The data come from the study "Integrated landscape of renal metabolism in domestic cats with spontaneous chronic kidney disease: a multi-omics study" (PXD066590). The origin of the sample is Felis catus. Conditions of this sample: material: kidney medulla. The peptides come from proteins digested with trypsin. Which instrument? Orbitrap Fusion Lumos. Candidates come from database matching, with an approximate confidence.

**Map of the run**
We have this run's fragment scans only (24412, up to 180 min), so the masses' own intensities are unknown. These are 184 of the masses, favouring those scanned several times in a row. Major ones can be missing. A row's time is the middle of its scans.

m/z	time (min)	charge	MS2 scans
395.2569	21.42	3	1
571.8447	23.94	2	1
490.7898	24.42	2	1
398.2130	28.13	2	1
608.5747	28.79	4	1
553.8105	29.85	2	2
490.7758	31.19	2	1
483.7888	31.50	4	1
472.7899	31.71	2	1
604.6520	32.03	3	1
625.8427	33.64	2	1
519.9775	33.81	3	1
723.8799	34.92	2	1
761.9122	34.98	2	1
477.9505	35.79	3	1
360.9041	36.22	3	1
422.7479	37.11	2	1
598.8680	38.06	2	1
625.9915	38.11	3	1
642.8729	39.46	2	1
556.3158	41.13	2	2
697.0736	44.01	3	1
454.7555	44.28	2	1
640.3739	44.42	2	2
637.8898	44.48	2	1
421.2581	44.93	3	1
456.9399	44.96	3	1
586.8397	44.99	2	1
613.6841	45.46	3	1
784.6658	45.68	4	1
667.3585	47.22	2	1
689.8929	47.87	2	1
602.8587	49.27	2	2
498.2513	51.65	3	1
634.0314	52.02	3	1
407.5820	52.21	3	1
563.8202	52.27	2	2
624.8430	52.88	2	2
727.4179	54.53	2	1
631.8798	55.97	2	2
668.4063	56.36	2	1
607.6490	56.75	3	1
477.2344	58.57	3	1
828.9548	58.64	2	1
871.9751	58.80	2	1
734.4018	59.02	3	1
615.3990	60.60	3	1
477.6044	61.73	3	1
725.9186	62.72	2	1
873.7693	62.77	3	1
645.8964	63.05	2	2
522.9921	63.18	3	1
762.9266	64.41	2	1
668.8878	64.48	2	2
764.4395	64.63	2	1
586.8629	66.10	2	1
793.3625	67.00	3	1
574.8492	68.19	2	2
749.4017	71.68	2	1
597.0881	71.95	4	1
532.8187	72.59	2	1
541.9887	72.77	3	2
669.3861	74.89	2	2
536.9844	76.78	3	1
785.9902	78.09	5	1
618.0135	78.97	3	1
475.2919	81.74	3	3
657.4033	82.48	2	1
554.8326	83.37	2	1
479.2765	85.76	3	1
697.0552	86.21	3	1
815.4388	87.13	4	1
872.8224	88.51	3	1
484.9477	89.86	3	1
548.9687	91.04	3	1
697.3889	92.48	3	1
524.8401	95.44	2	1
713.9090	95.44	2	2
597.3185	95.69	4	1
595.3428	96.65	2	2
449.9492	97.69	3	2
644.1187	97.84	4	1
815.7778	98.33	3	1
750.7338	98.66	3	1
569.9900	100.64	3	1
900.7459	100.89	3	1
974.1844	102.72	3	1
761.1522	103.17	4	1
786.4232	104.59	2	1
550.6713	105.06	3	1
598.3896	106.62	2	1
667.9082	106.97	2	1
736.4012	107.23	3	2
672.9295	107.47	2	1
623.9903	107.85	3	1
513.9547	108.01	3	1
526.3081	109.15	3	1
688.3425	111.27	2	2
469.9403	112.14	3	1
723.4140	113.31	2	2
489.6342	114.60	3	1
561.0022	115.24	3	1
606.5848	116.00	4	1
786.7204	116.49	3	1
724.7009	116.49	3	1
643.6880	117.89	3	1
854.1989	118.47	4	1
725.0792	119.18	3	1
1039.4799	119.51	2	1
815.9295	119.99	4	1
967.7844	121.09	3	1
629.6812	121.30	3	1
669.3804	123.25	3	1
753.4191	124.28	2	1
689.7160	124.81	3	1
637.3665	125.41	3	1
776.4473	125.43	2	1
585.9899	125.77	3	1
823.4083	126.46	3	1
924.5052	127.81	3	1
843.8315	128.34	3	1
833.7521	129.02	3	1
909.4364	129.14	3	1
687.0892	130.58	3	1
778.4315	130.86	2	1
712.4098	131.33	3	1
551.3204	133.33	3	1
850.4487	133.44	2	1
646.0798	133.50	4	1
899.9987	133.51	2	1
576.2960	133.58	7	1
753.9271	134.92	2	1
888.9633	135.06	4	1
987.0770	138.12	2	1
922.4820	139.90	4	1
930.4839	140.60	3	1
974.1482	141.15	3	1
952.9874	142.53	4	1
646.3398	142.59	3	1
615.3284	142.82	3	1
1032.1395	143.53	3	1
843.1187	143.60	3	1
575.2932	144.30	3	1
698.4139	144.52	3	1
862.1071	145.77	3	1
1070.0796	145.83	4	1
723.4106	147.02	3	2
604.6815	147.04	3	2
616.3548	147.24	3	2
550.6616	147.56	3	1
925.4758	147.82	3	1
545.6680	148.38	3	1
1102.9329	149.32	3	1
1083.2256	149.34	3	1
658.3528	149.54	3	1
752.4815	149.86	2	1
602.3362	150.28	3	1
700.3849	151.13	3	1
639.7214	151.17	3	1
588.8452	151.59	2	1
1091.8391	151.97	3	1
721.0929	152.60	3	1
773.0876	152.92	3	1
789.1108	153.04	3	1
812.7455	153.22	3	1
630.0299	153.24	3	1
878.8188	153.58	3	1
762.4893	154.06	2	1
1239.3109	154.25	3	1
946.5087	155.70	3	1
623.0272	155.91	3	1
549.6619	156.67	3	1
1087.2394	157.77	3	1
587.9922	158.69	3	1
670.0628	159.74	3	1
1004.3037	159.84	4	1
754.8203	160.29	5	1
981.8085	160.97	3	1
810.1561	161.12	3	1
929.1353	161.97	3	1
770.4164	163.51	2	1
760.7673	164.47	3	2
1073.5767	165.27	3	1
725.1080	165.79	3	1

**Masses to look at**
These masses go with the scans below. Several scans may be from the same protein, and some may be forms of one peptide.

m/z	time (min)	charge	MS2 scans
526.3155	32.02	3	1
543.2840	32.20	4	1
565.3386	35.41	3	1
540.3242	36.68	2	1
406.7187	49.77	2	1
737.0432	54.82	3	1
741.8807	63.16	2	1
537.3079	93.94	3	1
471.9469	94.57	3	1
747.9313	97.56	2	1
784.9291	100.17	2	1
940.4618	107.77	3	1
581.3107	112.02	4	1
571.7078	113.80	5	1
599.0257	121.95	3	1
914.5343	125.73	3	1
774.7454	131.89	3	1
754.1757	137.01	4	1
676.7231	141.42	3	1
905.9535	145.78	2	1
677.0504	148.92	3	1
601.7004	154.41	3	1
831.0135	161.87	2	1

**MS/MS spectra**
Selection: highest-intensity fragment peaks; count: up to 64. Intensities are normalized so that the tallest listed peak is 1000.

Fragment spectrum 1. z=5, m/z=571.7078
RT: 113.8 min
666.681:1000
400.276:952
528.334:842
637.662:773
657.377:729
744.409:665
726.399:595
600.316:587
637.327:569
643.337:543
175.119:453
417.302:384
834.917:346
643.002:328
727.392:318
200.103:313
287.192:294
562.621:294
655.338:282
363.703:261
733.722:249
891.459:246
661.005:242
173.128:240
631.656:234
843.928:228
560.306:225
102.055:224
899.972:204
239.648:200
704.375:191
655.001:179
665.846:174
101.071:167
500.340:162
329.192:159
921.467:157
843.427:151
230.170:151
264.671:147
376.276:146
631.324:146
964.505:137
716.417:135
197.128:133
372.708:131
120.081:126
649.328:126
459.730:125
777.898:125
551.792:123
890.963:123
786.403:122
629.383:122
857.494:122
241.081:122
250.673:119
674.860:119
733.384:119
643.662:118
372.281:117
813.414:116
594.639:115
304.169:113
Suggested sequence: (+229.16)-GLQESLAQLNSHLDRQVEEFRR (0.99)
Ions assigned: 175.12 is y1; 239.65 is y3 2+; 304.17 is y4 2+; 560.31 is y8 2+; 786.40 is y12 2+; 843.43 is y13 2+; 562.62 is y13 3+; 899.97 is y14 2+; 600.32 is y14 3+; 643.00 is y15 3+; 666.68 is y16 3+; 704.38 is y17 3+; 733.38 is y18 3+; 287.19 is b1; 400.28 is b2; 528.33 is b3; 657.38 is b4; 744.41 is b5; 857.49 is b6; 551.79 is y8-NH3 2+; 665.85 is y10-NH3 2+; 777.90 is y12-NH3 2+; 834.92 is y13-NH3 2+; 890.96 is y14-H2O 2+; 891.46 is y14-NH3 2+; 726.40 is b5-H2O; 372.28 is a2; 500.34 is a3; 629.38 is a4; 716.42 is a5; 200.10 is internal AQ; 101.07 is immonium Q; 102.06 is immonium E; 120.08 is immonium F; 230.17 is cleaved tag; 643.34 is y15 3+ isotope; 733.72 is y18 3+ isotope; 843.93 is y13 2+ isotope

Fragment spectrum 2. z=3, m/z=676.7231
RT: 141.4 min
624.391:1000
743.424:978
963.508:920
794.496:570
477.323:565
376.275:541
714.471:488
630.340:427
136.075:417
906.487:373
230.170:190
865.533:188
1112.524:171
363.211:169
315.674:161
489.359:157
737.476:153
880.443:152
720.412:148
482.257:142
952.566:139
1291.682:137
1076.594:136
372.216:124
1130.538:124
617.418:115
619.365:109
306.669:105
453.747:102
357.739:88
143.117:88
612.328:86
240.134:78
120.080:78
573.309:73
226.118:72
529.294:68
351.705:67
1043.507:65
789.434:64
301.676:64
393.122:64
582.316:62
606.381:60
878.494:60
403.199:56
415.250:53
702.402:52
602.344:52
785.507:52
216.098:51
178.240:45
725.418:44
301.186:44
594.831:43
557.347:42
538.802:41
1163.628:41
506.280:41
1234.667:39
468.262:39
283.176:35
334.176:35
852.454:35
Suggested sequence: (+229.16)-ANNTLYGLSAGIFTK(+229.16) (0.99)
Ions assigned: 376.28 is y1; 477.32 is y2; 624.39 is y3; 737.48 is y4; 794.50 is y5; 865.53 is y6; 952.57 is y7; 415.25 is b2; 529.29 is b3; 630.34 is b4; 743.42 is b5; 906.49 is b6; 963.51 is b7; 1076.59 is b8; 1163.63 is b9; 1234.67 is b10; 1291.68 is b11; 606.38 is y3-H2O; 612.33 is b4-H2O; 725.42 is b5-H2O; 602.34 is a4; 878.49 is a6; 216.10 is internal NT; 334.18 is internal LYG; 120.08 is immonium F; 136.08 is immonium Y; 230.17 is cleaved tag
Probably mixed in: (+229.16)-FELTC(+57.02)YSLAPQIK(+229.16), charge 3, m/z 676.71; its peaks: 489.36 is y2; 506.28 is b2; 617.42 is y3; 619.37 is b3; 714.47 is y4; 720.41 is b4; 785.51 is y5; 880.44 is b5; 1043.51 is b6; 1130.54 is b7

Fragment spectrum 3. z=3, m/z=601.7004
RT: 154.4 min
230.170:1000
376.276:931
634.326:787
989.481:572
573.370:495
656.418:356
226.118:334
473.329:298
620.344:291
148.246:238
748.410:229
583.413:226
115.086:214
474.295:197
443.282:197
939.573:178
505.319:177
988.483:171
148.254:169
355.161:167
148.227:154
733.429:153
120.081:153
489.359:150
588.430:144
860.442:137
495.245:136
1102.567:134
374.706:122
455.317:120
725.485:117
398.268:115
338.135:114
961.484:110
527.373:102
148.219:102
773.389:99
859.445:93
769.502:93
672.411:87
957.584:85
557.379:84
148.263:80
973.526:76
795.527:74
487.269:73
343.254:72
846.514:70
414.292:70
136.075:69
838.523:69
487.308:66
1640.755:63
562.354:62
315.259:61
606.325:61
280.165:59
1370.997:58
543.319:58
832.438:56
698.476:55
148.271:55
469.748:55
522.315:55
Suggested sequence: (+229.16)-LAIELSTLLDEK(+229.16) (0.99)
Ions assigned: 376.28 is y1; 505.32 is y2; 620.34 is y3; 733.43 is y4; 846.51 is y5; 343.25 is b1; 414.29 is b2; 527.37 is b3; 656.42 is b4; 769.50 is b5; 957.58 is b7; 487.31 is y2-H2O; 838.52 is b6-H2O; 939.57 is b7-H2O; 315.26 is a1; 230.17 is cleaved tag

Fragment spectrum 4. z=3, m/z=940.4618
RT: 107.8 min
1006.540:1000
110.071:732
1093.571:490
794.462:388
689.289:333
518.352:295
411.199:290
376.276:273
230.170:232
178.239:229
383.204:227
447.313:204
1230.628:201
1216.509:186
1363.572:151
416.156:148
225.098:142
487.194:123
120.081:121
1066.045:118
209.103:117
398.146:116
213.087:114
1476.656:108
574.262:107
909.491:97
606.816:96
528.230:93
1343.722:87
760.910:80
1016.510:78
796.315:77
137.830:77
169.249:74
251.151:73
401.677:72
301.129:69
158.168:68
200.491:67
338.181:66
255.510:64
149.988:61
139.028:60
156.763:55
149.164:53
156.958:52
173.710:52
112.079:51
Suggested sequence: TTAHYDPATEEFILHSPDFEAAK(+229.16) (0.99)
Ions assigned: 376.28 is y1; 447.31 is y2; 518.35 is y3; 794.46 is y5; 909.49 is y6; 1006.54 is y7; 1093.57 is y8; 1230.63 is y9; 1343.72 is y10; 1066.05 is y17 2+; 411.20 is b4; 574.26 is b5; 689.29 is b6; 1216.51 is b11; 1363.57 is b12; 1476.66 is b13; 606.82 is y9-H2O 2+; 383.20 is a4; 209.10 is internal AH; 213.09 is internal DP; 225.10 is internal HS; 251.15 is internal LH; 301.13 is internal HY; 338.18 is internal LHS; 416.16 is internal HYD; 487.19 is internal AHYD; 528.23 is internal PATEE; 110.07 is immonium H; 120.08 is immonium F; 230.17 is cleaved tag

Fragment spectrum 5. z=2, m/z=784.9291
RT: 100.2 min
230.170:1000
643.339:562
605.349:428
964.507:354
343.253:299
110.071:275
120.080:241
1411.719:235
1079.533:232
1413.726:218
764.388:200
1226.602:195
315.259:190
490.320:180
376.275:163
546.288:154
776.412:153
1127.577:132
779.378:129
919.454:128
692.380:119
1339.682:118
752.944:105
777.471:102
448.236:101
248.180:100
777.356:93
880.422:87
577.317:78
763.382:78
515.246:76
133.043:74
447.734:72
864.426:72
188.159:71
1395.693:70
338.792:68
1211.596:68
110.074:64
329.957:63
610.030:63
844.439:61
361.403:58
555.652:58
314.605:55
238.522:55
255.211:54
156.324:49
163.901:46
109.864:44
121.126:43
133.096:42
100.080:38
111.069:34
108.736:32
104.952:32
Suggested sequence: (+229.16)-LFDSIC(+57.02)NNK(+229.16) (0.99)
Ions assigned: 376.28 is y1; 764.39 is y4; 964.51 is y6; 1226.60 is y8; 343.25 is b1; 490.32 is b2; 605.35 is b3; 692.38 is b4; 1079.53 is b7; 315.26 is a1; 776.41 is precursor-NH3 2+; 120.08 is immonium F; 133.04 is immonium C(cam); 230.17 is cleaved tag

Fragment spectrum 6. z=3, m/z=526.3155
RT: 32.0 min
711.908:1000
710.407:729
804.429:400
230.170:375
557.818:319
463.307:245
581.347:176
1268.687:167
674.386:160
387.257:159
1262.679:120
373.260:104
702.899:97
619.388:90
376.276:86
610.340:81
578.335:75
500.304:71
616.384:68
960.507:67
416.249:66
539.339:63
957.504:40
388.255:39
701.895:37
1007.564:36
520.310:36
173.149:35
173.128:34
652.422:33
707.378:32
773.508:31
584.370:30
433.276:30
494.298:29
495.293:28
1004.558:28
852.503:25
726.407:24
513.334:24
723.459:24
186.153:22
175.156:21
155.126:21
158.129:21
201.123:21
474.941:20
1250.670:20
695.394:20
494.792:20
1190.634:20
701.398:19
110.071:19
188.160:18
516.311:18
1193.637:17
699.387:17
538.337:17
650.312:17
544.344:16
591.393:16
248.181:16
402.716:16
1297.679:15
Suggested sequence: (+229.16)-WK(+229.16)PEDSK(+229.16) (0.99)
Ions assigned: 376.28 is y1; 463.31 is y2; 578.34 is y3; 707.38 is y4; 804.43 is y5; 402.72 is y5 2+; 581.35 is y6 2+; 416.25 is b1; 773.51 is b2; 387.26 is b2 2+; 500.30 is b4 2+; 557.82 is b5 2+; 388.26 is a1; 520.31 is precursor-H2O 3+; 699.39 is internal K(+229.16)PED; 230.17 is cleaved tag

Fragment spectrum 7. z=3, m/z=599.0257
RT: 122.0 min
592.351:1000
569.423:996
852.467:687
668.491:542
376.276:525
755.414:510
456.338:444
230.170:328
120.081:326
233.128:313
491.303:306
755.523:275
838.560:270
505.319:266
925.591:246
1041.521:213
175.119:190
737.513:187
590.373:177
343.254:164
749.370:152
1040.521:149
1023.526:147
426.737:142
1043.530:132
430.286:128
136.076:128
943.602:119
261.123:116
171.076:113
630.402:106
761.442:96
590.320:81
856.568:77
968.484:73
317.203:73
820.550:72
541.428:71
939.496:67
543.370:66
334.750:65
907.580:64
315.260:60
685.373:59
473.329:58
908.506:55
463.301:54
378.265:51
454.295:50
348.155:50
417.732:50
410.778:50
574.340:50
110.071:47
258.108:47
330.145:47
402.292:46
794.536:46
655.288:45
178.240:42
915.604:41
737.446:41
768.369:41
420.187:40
Suggested sequence: (+229.16)-LLIVSTSPYSEK(+229.16) (0.99)
Ions assigned: 376.28 is y1; 505.32 is y2; 592.35 is y3; 755.41 is y4; 852.47 is y5; 426.74 is y5 2+; 939.50 is y6; 343.25 is b1; 456.34 is b2; 569.42 is b3; 668.49 is b4; 755.52 is b5; 856.57 is b6; 943.60 is b7; 574.34 is y3-H2O; 417.73 is y5-H2O 2+; 1023.53 is y7-NH3; 737.51 is b5-H2O; 838.56 is b6-H2O; 925.59 is b7-H2O; 315.26 is a1; 541.43 is a3; 915.60 is a7; 233.13 is internal PY-CO; 261.12 is internal PY; 330.15 is internal SPY-H2O; 348.16 is internal SPY; 136.08 is immonium Y; 230.17 is cleaved tag

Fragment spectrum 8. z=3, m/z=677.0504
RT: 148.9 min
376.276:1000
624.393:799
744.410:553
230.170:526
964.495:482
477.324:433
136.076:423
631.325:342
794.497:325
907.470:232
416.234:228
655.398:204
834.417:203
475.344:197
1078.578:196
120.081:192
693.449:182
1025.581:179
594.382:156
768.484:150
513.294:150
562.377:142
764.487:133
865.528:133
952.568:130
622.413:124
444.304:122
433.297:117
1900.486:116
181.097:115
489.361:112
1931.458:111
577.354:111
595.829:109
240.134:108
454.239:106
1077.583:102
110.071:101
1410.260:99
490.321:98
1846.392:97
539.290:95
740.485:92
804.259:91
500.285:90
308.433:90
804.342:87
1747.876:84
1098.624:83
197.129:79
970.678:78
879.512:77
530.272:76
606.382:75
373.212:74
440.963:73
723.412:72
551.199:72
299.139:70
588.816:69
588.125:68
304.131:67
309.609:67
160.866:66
Compared with scan 2, the neutral mass is about 0.98 Da heavier. The peaks in common include that scan's y1, y2, y3, y5, y6 and y7. Shifted by that mass: that scan's b2 to 416.23, b3 to 530.27, b4 to 631.33, b5 to 744.41, b6 to 907.47.
Suggested sequence: (+229.16)-AN(+0.98)NTLYGLSAGIFTK(+229.16) (0.95)
Ions assigned: 376.28 is y1; 477.32 is y2; 624.39 is y3; 794.50 is y5; 865.53 is y6; 952.57 is y7; 416.23 is b2; 530.27 is b3; 631.33 is b4; 744.41 is b5; 907.47 is b6; 964.50 is b7; 1077.58 is b8; 606.38 is y3-H2O; 120.08 is immonium F; 136.08 is immonium Y; 230.17 is cleaved tag

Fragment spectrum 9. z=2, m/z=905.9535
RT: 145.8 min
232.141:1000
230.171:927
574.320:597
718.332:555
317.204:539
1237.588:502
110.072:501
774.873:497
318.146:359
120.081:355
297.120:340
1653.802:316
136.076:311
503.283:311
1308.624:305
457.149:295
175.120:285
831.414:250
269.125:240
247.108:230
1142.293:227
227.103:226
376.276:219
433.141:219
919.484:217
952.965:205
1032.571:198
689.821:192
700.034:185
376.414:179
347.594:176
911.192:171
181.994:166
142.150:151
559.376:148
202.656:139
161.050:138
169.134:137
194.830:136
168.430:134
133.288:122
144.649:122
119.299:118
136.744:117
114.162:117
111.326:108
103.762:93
Suggested sequence: (+229.16)-SWAPTFLSMDVDGR (0.99)
Ions assigned: 175.12 is y1; 232.14 is y2; 1237.59 is y11; 1308.62 is y12; 317.20 is b1; 503.28 is b2; 574.32 is b3; 919.48 is b6; 1032.57 is b7; 120.08 is immonium F; 230.17 is cleaved tag

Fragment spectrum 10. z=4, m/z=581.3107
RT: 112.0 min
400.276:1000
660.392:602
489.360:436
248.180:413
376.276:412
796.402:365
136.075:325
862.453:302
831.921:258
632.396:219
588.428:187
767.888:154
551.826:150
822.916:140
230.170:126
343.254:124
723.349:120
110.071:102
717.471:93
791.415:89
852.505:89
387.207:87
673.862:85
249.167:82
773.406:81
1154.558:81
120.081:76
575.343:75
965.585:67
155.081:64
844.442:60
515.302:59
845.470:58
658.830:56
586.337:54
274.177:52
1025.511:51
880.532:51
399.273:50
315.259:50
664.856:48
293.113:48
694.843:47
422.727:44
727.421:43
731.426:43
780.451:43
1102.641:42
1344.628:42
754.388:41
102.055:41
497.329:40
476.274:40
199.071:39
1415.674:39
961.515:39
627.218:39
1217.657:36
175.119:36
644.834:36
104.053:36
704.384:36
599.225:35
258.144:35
Suggested sequence: (+229.16)-LGPYAGGMEDHLSFLEK(+229.16) (0.90); else (+229.16)-LGPYAGGMEDHLSFELK(+229.16) (0.05)
Ions assigned for the first candidate: 376.28 is y1; 852.51 is y5; 965.59 is y6; 1102.64 is y7; 551.83 is y7 2+; 673.86 is y9 2+; 767.89 is y11 2+; 796.40 is y12 2+; 831.92 is y13 2+; 343.25 is b1; 400.28 is b2; 497.33 is b3; 660.39 is b4; 731.43 is b5; 845.47 is b7; 664.86 is y9-H2O 2+; 822.92 is y13-H2O 2+; 315.26 is a1; 632.40 is a4; 155.08 is internal GP; 102.06 is immonium E; 104.05 is immonium M; 110.07 is immonium H; 120.08 is immonium F; 136.08 is immonium Y; 230.17 is cleaved tag

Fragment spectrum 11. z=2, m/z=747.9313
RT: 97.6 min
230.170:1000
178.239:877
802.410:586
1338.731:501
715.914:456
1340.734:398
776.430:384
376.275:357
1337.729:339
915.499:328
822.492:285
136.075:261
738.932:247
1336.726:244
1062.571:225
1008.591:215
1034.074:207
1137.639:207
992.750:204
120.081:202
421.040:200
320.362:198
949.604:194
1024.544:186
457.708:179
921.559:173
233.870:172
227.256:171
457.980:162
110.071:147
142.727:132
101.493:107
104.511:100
Suggested sequence: (+229.16)-AGESVELFGK(+229.16) (0.99)
Ions assigned: 376.28 is y1; 822.49 is y5; 921.56 is y6; 1008.59 is y7; 1137.64 is y8; 802.41 is b6; 915.50 is b7; 1062.57 is b8; 738.93 is precursor-H2O 2+; 120.08 is immonium F; 230.17 is cleaved tag

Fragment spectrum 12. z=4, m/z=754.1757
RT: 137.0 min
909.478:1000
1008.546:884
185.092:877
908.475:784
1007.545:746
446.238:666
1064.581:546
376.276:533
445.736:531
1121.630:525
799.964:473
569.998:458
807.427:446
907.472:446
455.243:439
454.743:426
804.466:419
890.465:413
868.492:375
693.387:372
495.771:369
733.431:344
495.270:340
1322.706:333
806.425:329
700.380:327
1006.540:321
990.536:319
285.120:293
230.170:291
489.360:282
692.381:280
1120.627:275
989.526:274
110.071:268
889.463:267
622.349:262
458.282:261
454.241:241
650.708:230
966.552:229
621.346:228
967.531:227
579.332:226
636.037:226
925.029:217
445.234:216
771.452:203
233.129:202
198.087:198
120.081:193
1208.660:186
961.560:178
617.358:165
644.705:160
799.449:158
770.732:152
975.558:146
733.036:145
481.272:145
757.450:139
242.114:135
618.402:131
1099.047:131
Suggested sequence: (+229.16)-IDQNIEELK(+229.16)GHLTPYADELK(+229.16) (0.99)
Ions assigned: 376.28 is y1; 489.36 is y2; 618.40 is y3; 733.43 is y4; 804.47 is y5; 967.53 is y6; 1064.58 is y7; 458.28 is b2; 700.38 is b4; 771.45 is b9 2+; 799.96 is b10 2+; 868.49 is b11 2+; 579.33 is b11 3+; 925.03 is b12 2+; 975.56 is b13 2+; 650.71 is b13 3+; 966.55 is b13-H2O 2+; 110.07 is immonium H; 230.17 is cleaved tag

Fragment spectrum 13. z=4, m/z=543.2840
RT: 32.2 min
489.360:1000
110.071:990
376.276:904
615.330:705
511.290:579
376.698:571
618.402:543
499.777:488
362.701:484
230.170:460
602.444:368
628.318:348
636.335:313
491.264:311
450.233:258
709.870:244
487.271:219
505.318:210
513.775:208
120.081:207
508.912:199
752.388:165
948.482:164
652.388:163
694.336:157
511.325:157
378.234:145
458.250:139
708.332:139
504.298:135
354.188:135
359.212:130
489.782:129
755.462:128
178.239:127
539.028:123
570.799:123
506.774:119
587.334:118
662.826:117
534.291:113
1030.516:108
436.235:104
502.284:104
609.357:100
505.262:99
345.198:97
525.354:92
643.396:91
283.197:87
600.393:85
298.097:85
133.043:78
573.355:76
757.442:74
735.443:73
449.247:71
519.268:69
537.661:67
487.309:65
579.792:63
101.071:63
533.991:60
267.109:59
Suggested sequence: (+229.16)-EQQHFLQDC(+57.02)HELK(+229.16) (0.99)
Ions assigned: 376.28 is y1; 489.36 is y2; 618.40 is y3; 755.46 is y4; 378.23 is y4 2+; 458.25 is y5 2+; 1030.52 is y6; 579.79 is y7 2+; 636.34 is y8 2+; 709.87 is y9 2+; 519.27 is y10 3+; 359.21 is b1; 487.27 is b2; 615.33 is b3; 752.39 is b4; 376.70 is b4 2+; 450.23 is b5 2+; 506.77 is b6 2+; 570.80 is b7 2+; 628.32 is b8 2+; 708.33 is b9 2+; 600.39 is y3-H2O; 449.25 is y5-H2O 2+; 587.33 is a3; 539.03 is precursor-NH3 4+; 267.11 is internal HE; 298.10 is internal C(+57.02)H; 101.07 is immonium Q; 110.07 is immonium H; 120.08 is immonium F; 133.04 is immonium C(cam); 230.17 is cleaved tag

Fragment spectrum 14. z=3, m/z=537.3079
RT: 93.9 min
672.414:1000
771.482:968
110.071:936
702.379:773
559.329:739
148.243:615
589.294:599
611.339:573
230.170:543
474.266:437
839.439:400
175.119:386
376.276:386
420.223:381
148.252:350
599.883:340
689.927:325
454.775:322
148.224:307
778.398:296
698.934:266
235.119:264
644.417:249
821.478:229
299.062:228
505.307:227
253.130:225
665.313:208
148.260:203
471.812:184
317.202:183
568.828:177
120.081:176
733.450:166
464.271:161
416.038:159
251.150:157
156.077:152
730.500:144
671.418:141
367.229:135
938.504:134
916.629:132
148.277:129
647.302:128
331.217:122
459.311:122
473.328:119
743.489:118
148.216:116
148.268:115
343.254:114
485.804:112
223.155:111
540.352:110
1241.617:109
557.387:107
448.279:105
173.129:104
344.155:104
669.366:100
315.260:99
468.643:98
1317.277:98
Suggested sequence: (+229.16)-TVEIVHIDIADR (0.99)
Ions assigned: 175.12 is y1; 474.27 is y4; 589.29 is y5; 702.38 is y6; 839.44 is y7; 420.22 is y7 2+; 938.50 is y8; 331.22 is b1; 559.33 is b3; 672.41 is b4; 771.48 is b5; 454.78 is b6 2+; 568.83 is b8 2+; 344.16 is y3-NH3; 644.42 is a4; 743.49 is a5; 223.16 is internal HI-CO; 251.15 is internal HI; 110.07 is immonium H; 230.17 is cleaved tag

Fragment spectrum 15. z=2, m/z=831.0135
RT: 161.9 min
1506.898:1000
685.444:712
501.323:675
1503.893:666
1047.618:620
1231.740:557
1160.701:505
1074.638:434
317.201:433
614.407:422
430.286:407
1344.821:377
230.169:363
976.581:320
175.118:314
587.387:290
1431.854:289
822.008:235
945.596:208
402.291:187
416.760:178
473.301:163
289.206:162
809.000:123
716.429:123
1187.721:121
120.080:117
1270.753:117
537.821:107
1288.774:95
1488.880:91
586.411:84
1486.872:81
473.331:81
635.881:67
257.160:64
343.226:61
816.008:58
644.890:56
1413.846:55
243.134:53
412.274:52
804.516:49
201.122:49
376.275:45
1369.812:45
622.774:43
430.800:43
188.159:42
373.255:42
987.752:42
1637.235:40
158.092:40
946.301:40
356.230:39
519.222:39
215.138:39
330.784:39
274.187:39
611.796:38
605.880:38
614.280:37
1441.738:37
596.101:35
Suggested sequence: (+229.16)-SLALAFLELTVVR (0.99)
Ions assigned: 175.12 is y1; 274.19 is y2; 373.26 is y3; 587.39 is y5; 716.43 is y6; 976.58 is y8; 1047.62 is y9; 1160.70 is y10; 1231.74 is y11; 1344.82 is y12; 317.20 is b1; 430.29 is b2; 501.32 is b3; 614.41 is b4; 685.44 is b5; 945.60 is b7; 1074.64 is b8; 1187.72 is b9; 1288.77 is b10; 158.09 is y1-NH3; 257.16 is y2-NH3; 356.23 is y3-NH3; 412.27 is b2-H2O; 1270.75 is b10-H2O; 289.21 is a1; 402.29 is a2; 473.33 is a3; 586.41 is a4; 822.01 is precursor-H2O 2+; 201.12 is internal TV; 215.14 is internal LT; 243.13 is internal LE; 120.08 is immonium F; 230.17 is cleaved tag

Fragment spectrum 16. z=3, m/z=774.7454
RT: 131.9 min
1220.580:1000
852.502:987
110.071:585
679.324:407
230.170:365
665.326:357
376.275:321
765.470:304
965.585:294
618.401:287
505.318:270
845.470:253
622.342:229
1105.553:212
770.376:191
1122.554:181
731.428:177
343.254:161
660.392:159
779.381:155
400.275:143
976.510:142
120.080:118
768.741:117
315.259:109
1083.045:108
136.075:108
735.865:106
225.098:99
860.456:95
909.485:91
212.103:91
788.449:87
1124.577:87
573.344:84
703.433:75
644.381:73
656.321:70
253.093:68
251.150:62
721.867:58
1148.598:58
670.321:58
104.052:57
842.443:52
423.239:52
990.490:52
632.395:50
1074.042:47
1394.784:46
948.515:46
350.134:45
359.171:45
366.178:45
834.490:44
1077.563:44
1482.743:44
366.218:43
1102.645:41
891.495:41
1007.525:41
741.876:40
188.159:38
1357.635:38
The same neutral mass as scan 10, in a different charge state, but 20 min later. Shared peaks include that scan's b2, b4, b5, b7, y1, y5, y6 and y7.
Suggested sequence: (+229.16)-LGPYAGGMEDHLSFLEK(+229.16) (0.99)
Ions assigned: 376.28 is y1; 505.32 is y2; 618.40 is y3; 765.47 is y4; 852.50 is y5; 965.59 is y6; 1102.65 is y7; 990.49 is y16 2+; 343.25 is b1; 400.28 is b2; 660.39 is b4; 731.43 is b5; 788.45 is b6; 845.47 is b7; 976.51 is b8; 1105.55 is b9; 1220.58 is b10; 1357.64 is b11; 679.32 is b11 2+; 735.87 is b12 2+; 779.38 is b13 2+; 834.49 is y5-H2O; 670.32 is b11-H2O 2+; 770.38 is b13-H2O 2+; 315.26 is a1; 632.40 is a4; 703.43 is a5; 948.52 is a8; 1077.56 is a9; 768.74 is precursor-H2O 3+; 225.10 is internal DH-CO; 251.15 is internal HL; 253.09 is internal DH; 366.18 is internal DHL; 104.05 is immonium M; 110.07 is immonium H; 120.08 is immonium F; 136.08 is immonium Y; 230.17 is cleaved tag

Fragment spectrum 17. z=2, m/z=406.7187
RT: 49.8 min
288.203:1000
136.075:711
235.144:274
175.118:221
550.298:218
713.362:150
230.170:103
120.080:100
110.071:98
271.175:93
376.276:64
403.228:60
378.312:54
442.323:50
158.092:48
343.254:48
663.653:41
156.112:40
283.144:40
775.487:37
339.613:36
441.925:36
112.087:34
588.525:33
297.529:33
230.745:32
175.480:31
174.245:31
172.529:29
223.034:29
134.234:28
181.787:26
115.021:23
Suggested sequence: no peptide assigned

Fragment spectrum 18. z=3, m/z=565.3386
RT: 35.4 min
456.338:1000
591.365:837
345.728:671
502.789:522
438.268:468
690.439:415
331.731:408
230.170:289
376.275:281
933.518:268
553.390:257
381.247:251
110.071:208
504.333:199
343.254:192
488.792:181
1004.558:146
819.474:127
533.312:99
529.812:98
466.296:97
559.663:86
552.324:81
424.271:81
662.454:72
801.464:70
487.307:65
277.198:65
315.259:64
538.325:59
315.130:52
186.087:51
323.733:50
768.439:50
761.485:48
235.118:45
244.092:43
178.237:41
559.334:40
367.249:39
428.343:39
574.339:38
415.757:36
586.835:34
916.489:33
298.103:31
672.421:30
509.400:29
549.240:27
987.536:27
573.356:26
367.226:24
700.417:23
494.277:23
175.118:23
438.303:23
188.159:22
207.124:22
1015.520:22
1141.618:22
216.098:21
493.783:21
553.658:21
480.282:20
Suggested sequence: (+229.16)-LLPHANEVSQK(+229.16) (0.99)
Ions assigned: 376.28 is y1; 504.33 is y2; 591.37 is y3; 819.47 is y5; 933.52 is y6; 1141.62 is y8; 343.25 is b1; 456.34 is b2; 553.39 is b3; 345.73 is b4 2+; 761.49 is b5; 381.25 is b5 2+; 438.27 is b6 2+; 502.79 is b7 2+; 552.32 is b8 2+; 487.31 is y2-NH3; 573.36 is y3-H2O; 574.34 is y3-NH3; 672.42 is y4-H2O; 801.46 is y5-H2O; 916.49 is y6-NH3; 987.54 is b7-NH3; 493.78 is b7-H2O 2+; 494.28 is b7-NH3 2+; 586.84 is b9-H2O 2+; 315.26 is a1; 428.34 is a2; 559.33 is precursor-H2O 3+; 559.66 is precursor-NH3 3+; 186.09 is internal AN; 207.12 is internal PH-CO; 216.10 is internal SQ; 235.12 is internal PH; 244.09 is internal NE; 315.13 is internal ANE; 549.24 is internal PHANE; 110.07 is immonium H; 230.17 is cleaved tag

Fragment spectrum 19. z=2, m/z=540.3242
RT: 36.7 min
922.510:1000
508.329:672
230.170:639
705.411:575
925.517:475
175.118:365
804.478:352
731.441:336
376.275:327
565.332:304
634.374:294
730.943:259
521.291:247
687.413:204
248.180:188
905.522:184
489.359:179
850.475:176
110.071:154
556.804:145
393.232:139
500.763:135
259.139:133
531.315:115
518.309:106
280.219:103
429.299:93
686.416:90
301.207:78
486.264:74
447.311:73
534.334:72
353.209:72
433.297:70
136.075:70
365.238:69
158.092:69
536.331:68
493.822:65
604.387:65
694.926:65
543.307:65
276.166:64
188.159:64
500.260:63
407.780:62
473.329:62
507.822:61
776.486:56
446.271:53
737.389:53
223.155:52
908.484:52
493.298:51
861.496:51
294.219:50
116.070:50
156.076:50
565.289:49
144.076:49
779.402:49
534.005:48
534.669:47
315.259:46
Suggested sequence: (+229.16)-YQLAVTR (0.95)
Ions assigned: 175.12 is y1; 276.17 is y2; 446.27 is y4; 687.41 is y6; 393.23 is b1; 521.29 is b2; 634.37 is b3; 705.41 is b4; 804.48 is b5; 905.52 is b6; 158.09 is y1-NH3; 259.14 is y2-NH3; 365.24 is a1; 493.30 is a2; 776.49 is a5; 531.32 is precursor-H2O 2+; 136.08 is immonium Y; 230.17 is cleaved tag

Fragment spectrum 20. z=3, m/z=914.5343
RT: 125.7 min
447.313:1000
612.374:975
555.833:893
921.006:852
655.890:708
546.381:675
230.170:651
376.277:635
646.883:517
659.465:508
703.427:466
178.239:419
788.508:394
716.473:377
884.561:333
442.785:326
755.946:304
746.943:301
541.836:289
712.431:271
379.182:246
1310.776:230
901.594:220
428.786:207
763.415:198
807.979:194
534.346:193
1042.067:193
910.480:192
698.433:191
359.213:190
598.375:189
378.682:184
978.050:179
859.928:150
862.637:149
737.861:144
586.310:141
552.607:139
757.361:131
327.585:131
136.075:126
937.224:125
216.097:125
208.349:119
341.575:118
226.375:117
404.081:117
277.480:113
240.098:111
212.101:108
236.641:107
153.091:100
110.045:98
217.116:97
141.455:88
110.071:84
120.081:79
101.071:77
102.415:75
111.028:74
Suggested sequence: (+229.16)-EK(+229.16)PAPELSLSSQDLELVAK(+229.16) (0.99)
Ions assigned: 376.28 is y1; 447.31 is y2; 546.38 is y3; 659.47 is y4; 788.51 is y5; 901.59 is y6; 359.21 is b1; 716.47 is b2; 884.56 is b4; 442.79 is b4 2+; 555.83 is b6 2+; 612.37 is b7 2+; 1310.78 is b8; 655.89 is b8 2+; 712.43 is b9 2+; 755.95 is b10 2+; 921.01 is b13 2+; 1042.07 is b15 2+; 646.88 is b8-H2O 2+; 703.43 is b9-H2O 2+; 746.94 is b10-H2O 2+; 216.10 is internal SQ; 101.07 is immonium Q; 230.17 is cleaved tag

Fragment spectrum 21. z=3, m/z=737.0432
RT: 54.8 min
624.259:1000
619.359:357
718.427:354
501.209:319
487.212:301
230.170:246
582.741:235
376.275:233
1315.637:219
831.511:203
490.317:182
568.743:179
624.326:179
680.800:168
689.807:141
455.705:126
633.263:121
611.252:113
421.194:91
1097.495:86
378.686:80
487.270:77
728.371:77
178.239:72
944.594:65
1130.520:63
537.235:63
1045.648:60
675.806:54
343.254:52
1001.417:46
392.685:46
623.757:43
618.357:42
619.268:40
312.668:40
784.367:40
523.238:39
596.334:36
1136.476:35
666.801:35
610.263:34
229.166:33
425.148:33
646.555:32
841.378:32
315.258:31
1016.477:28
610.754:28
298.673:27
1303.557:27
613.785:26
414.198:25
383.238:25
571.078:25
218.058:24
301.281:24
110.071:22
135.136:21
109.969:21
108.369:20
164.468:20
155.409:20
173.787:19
Suggested sequence: (+229.16)-QEHC(+57.02)GC(+57.02)YTLLVENK(+229.16) (0.99)
Ions assigned: 376.28 is y1; 490.32 is y2; 619.36 is y3; 718.43 is y4; 831.51 is y5; 944.59 is y6; 1045.65 is y7; 487.27 is b2; 624.33 is b3; 312.67 is b3 2+; 392.69 is b4 2+; 841.38 is b5; 421.19 is b5 2+; 1001.42 is b6; 501.21 is b6 2+; 582.74 is b7 2+; 633.26 is b8 2+; 689.81 is b9 2+; 624.26 is b8-H2O 2+; 680.80 is b9-H2O 2+; 596.33 is a3; 218.06 is internal C(+57.02)G; 425.15 is internal C(+57.02)YT; 110.07 is immonium H; 230.17 is cleaved tag

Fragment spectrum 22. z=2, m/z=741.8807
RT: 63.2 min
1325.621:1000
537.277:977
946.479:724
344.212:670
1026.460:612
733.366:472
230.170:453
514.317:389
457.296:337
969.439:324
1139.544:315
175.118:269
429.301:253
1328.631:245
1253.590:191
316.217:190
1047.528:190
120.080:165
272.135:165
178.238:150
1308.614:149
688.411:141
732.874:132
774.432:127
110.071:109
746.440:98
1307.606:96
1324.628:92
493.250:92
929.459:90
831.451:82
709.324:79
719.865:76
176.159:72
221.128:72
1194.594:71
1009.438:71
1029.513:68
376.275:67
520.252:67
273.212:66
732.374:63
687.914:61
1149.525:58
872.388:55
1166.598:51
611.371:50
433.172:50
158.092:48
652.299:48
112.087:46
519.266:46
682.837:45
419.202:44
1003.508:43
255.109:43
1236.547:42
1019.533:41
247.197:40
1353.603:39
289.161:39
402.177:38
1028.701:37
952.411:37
Suggested sequence: (+229.16)-NLGPYGDTFNR (0.99)
Ions assigned: 175.12 is y1; 289.16 is y2; 537.28 is y4; 652.30 is y5; 709.32 is y6; 872.39 is y7; 969.44 is y8; 1026.46 is y9; 1139.54 is y10; 344.21 is b1; 457.30 is b2; 514.32 is b3; 611.37 is b4; 774.43 is b5; 831.45 is b6; 946.48 is b7; 1047.53 is b8; 1194.59 is b9; 158.09 is y1-NH3; 272.14 is y2-NH3; 419.20 is y3-NH3; 519.27 is y4-H2O; 520.25 is y4-NH3; 952.41 is y8-NH3; 1009.44 is y9-NH3; 929.46 is b7-NH3; 1029.51 is b8-H2O; 316.22 is a1; 429.30 is a2; 746.44 is a5; 1019.53 is a8; 1166.60 is a9; 732.87 is precursor-H2O 2+; 733.37 is precursor-NH3 2+; 433.17 is internal PYGD; 112.09 is immonium R-NH3; 120.08 is immonium F; 230.17 is cleaved tag

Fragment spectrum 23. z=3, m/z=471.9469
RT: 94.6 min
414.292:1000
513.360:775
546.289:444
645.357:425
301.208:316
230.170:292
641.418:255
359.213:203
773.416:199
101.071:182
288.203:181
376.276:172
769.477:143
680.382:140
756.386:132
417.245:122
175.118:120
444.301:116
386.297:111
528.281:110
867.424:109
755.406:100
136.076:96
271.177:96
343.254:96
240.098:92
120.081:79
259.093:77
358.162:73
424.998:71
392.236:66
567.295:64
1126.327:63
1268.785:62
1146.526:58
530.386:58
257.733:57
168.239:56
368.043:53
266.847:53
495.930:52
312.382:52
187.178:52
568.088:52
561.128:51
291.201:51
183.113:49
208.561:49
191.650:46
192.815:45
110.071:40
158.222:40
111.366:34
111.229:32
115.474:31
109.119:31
Suggested sequence: (+229.16)-ALVQQVEELR (0.99)
Ions assigned: 175.12 is y1; 288.20 is y2; 417.25 is y3; 546.29 is y4; 645.36 is y5; 773.42 is y6; 301.21 is b1; 414.29 is b2; 513.36 is b3; 641.42 is b4; 769.48 is b5; 271.18 is y2-NH3; 528.28 is y4-H2O; 755.41 is y6-H2O; 756.39 is y6-NH3; 386.30 is a2; 259.09 is internal EE; 358.16 is internal VEE; 101.07 is immonium Q; 230.17 is cleaved tag

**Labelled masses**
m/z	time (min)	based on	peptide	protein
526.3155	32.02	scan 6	(+229.16)-WK(+229.16)PEDSK(+229.16)	AADAT
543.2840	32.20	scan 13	(+229.16)-EQQHFLQDC(+57.02)HELK(+229.16)	SPTBN2
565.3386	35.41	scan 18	(+229.16)-LLPHANEVSQK(+229.16)	APOA4
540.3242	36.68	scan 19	(+229.16)-YQLAVTR	AOC3
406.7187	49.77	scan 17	unknown	-
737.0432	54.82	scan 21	(+229.16)-QEHC(+57.02)GC(+57.02)YTLLVENK(+229.16)	MYLK
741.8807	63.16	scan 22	(+229.16)-NLGPYGDTFNR	APOA4
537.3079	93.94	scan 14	(+229.16)-TVEIVHIDIADR	PITPNB
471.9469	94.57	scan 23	(+229.16)-ALVQQVEELR	APOA4
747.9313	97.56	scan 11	(+229.16)-AGESVELFGK(+229.16)	MYLK
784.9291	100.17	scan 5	(+229.16)-LFDSIC(+57.02)NNK(+229.16)	GNAI2
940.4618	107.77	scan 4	TTAHYDPATEEFILHSPDFEAAK(+229.16)	ACOX3
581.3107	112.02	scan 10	(+229.16)-LGPYAGGMEDHLSFLEK(+229.16)	APOA4
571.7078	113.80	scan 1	(+229.16)-GLQESLAQLNSHLDRQVEEFRR	APOA4
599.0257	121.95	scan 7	(+229.16)-LLIVSTSPYSEK(+229.16)	RUVBL2
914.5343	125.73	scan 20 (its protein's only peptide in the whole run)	(+229.16)-EK(+229.16)PAPELSLSSQDLELVAK(+229.16)	DFFA (rests on one peptide)
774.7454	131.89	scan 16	(+229.16)-LGPYAGGMEDHLSFLEK(+229.16)	APOA4
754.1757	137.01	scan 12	(+229.16)-IDQNIEELK(+229.16)GHLTPYADELK(+229.16)	APOA4
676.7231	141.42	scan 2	(+229.16)-ANNTLYGLSAGIFTK(+229.16)	ALDH1A1
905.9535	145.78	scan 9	(+229.16)-SWAPTFLSMDVDGR	AADAT
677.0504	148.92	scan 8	(+229.16)-AN(+0.98)NTLYGLSAGIFTK(+229.16)	ALDH1A1
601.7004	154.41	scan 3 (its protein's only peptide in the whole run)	(+229.16)-LAIELSTLLDEK(+229.16)	MIA2 (rests on one peptide)
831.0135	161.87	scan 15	(+229.16)-SLALAFLELTVVR	ACOX3

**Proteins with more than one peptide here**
- Scans 1, 10, 12, 16, 18, 22 and 23: 6 peptides of Apolipoprotein A-IV (APOA4, M3W955). These scans cover residues 113-123, 190-209, 284-326 and 329-345 of its 382 residues.
- Scans 4 and 15: 2 peptides of Acyl-coenzyme A oxidase (ACOX3, A0ABI7Z2U2). These scans cover residues 172-194 and 557-569 of its 700 residues.
- Scans 6 and 9: 2 peptides of Aminotransferase class I/classII large domain-containing protein (AADAT, A0ABI7WUM6). These scans cover residues 178-184 and 241-254 of its 425 residues.
- Scans 11 and 21: 2 peptides of Myosin light chain kinase, smooth muscle (MYLK, A0ABI7XTJ0). These scans cover residues 1382-1391 and 1433-1446 of its 2047 residues.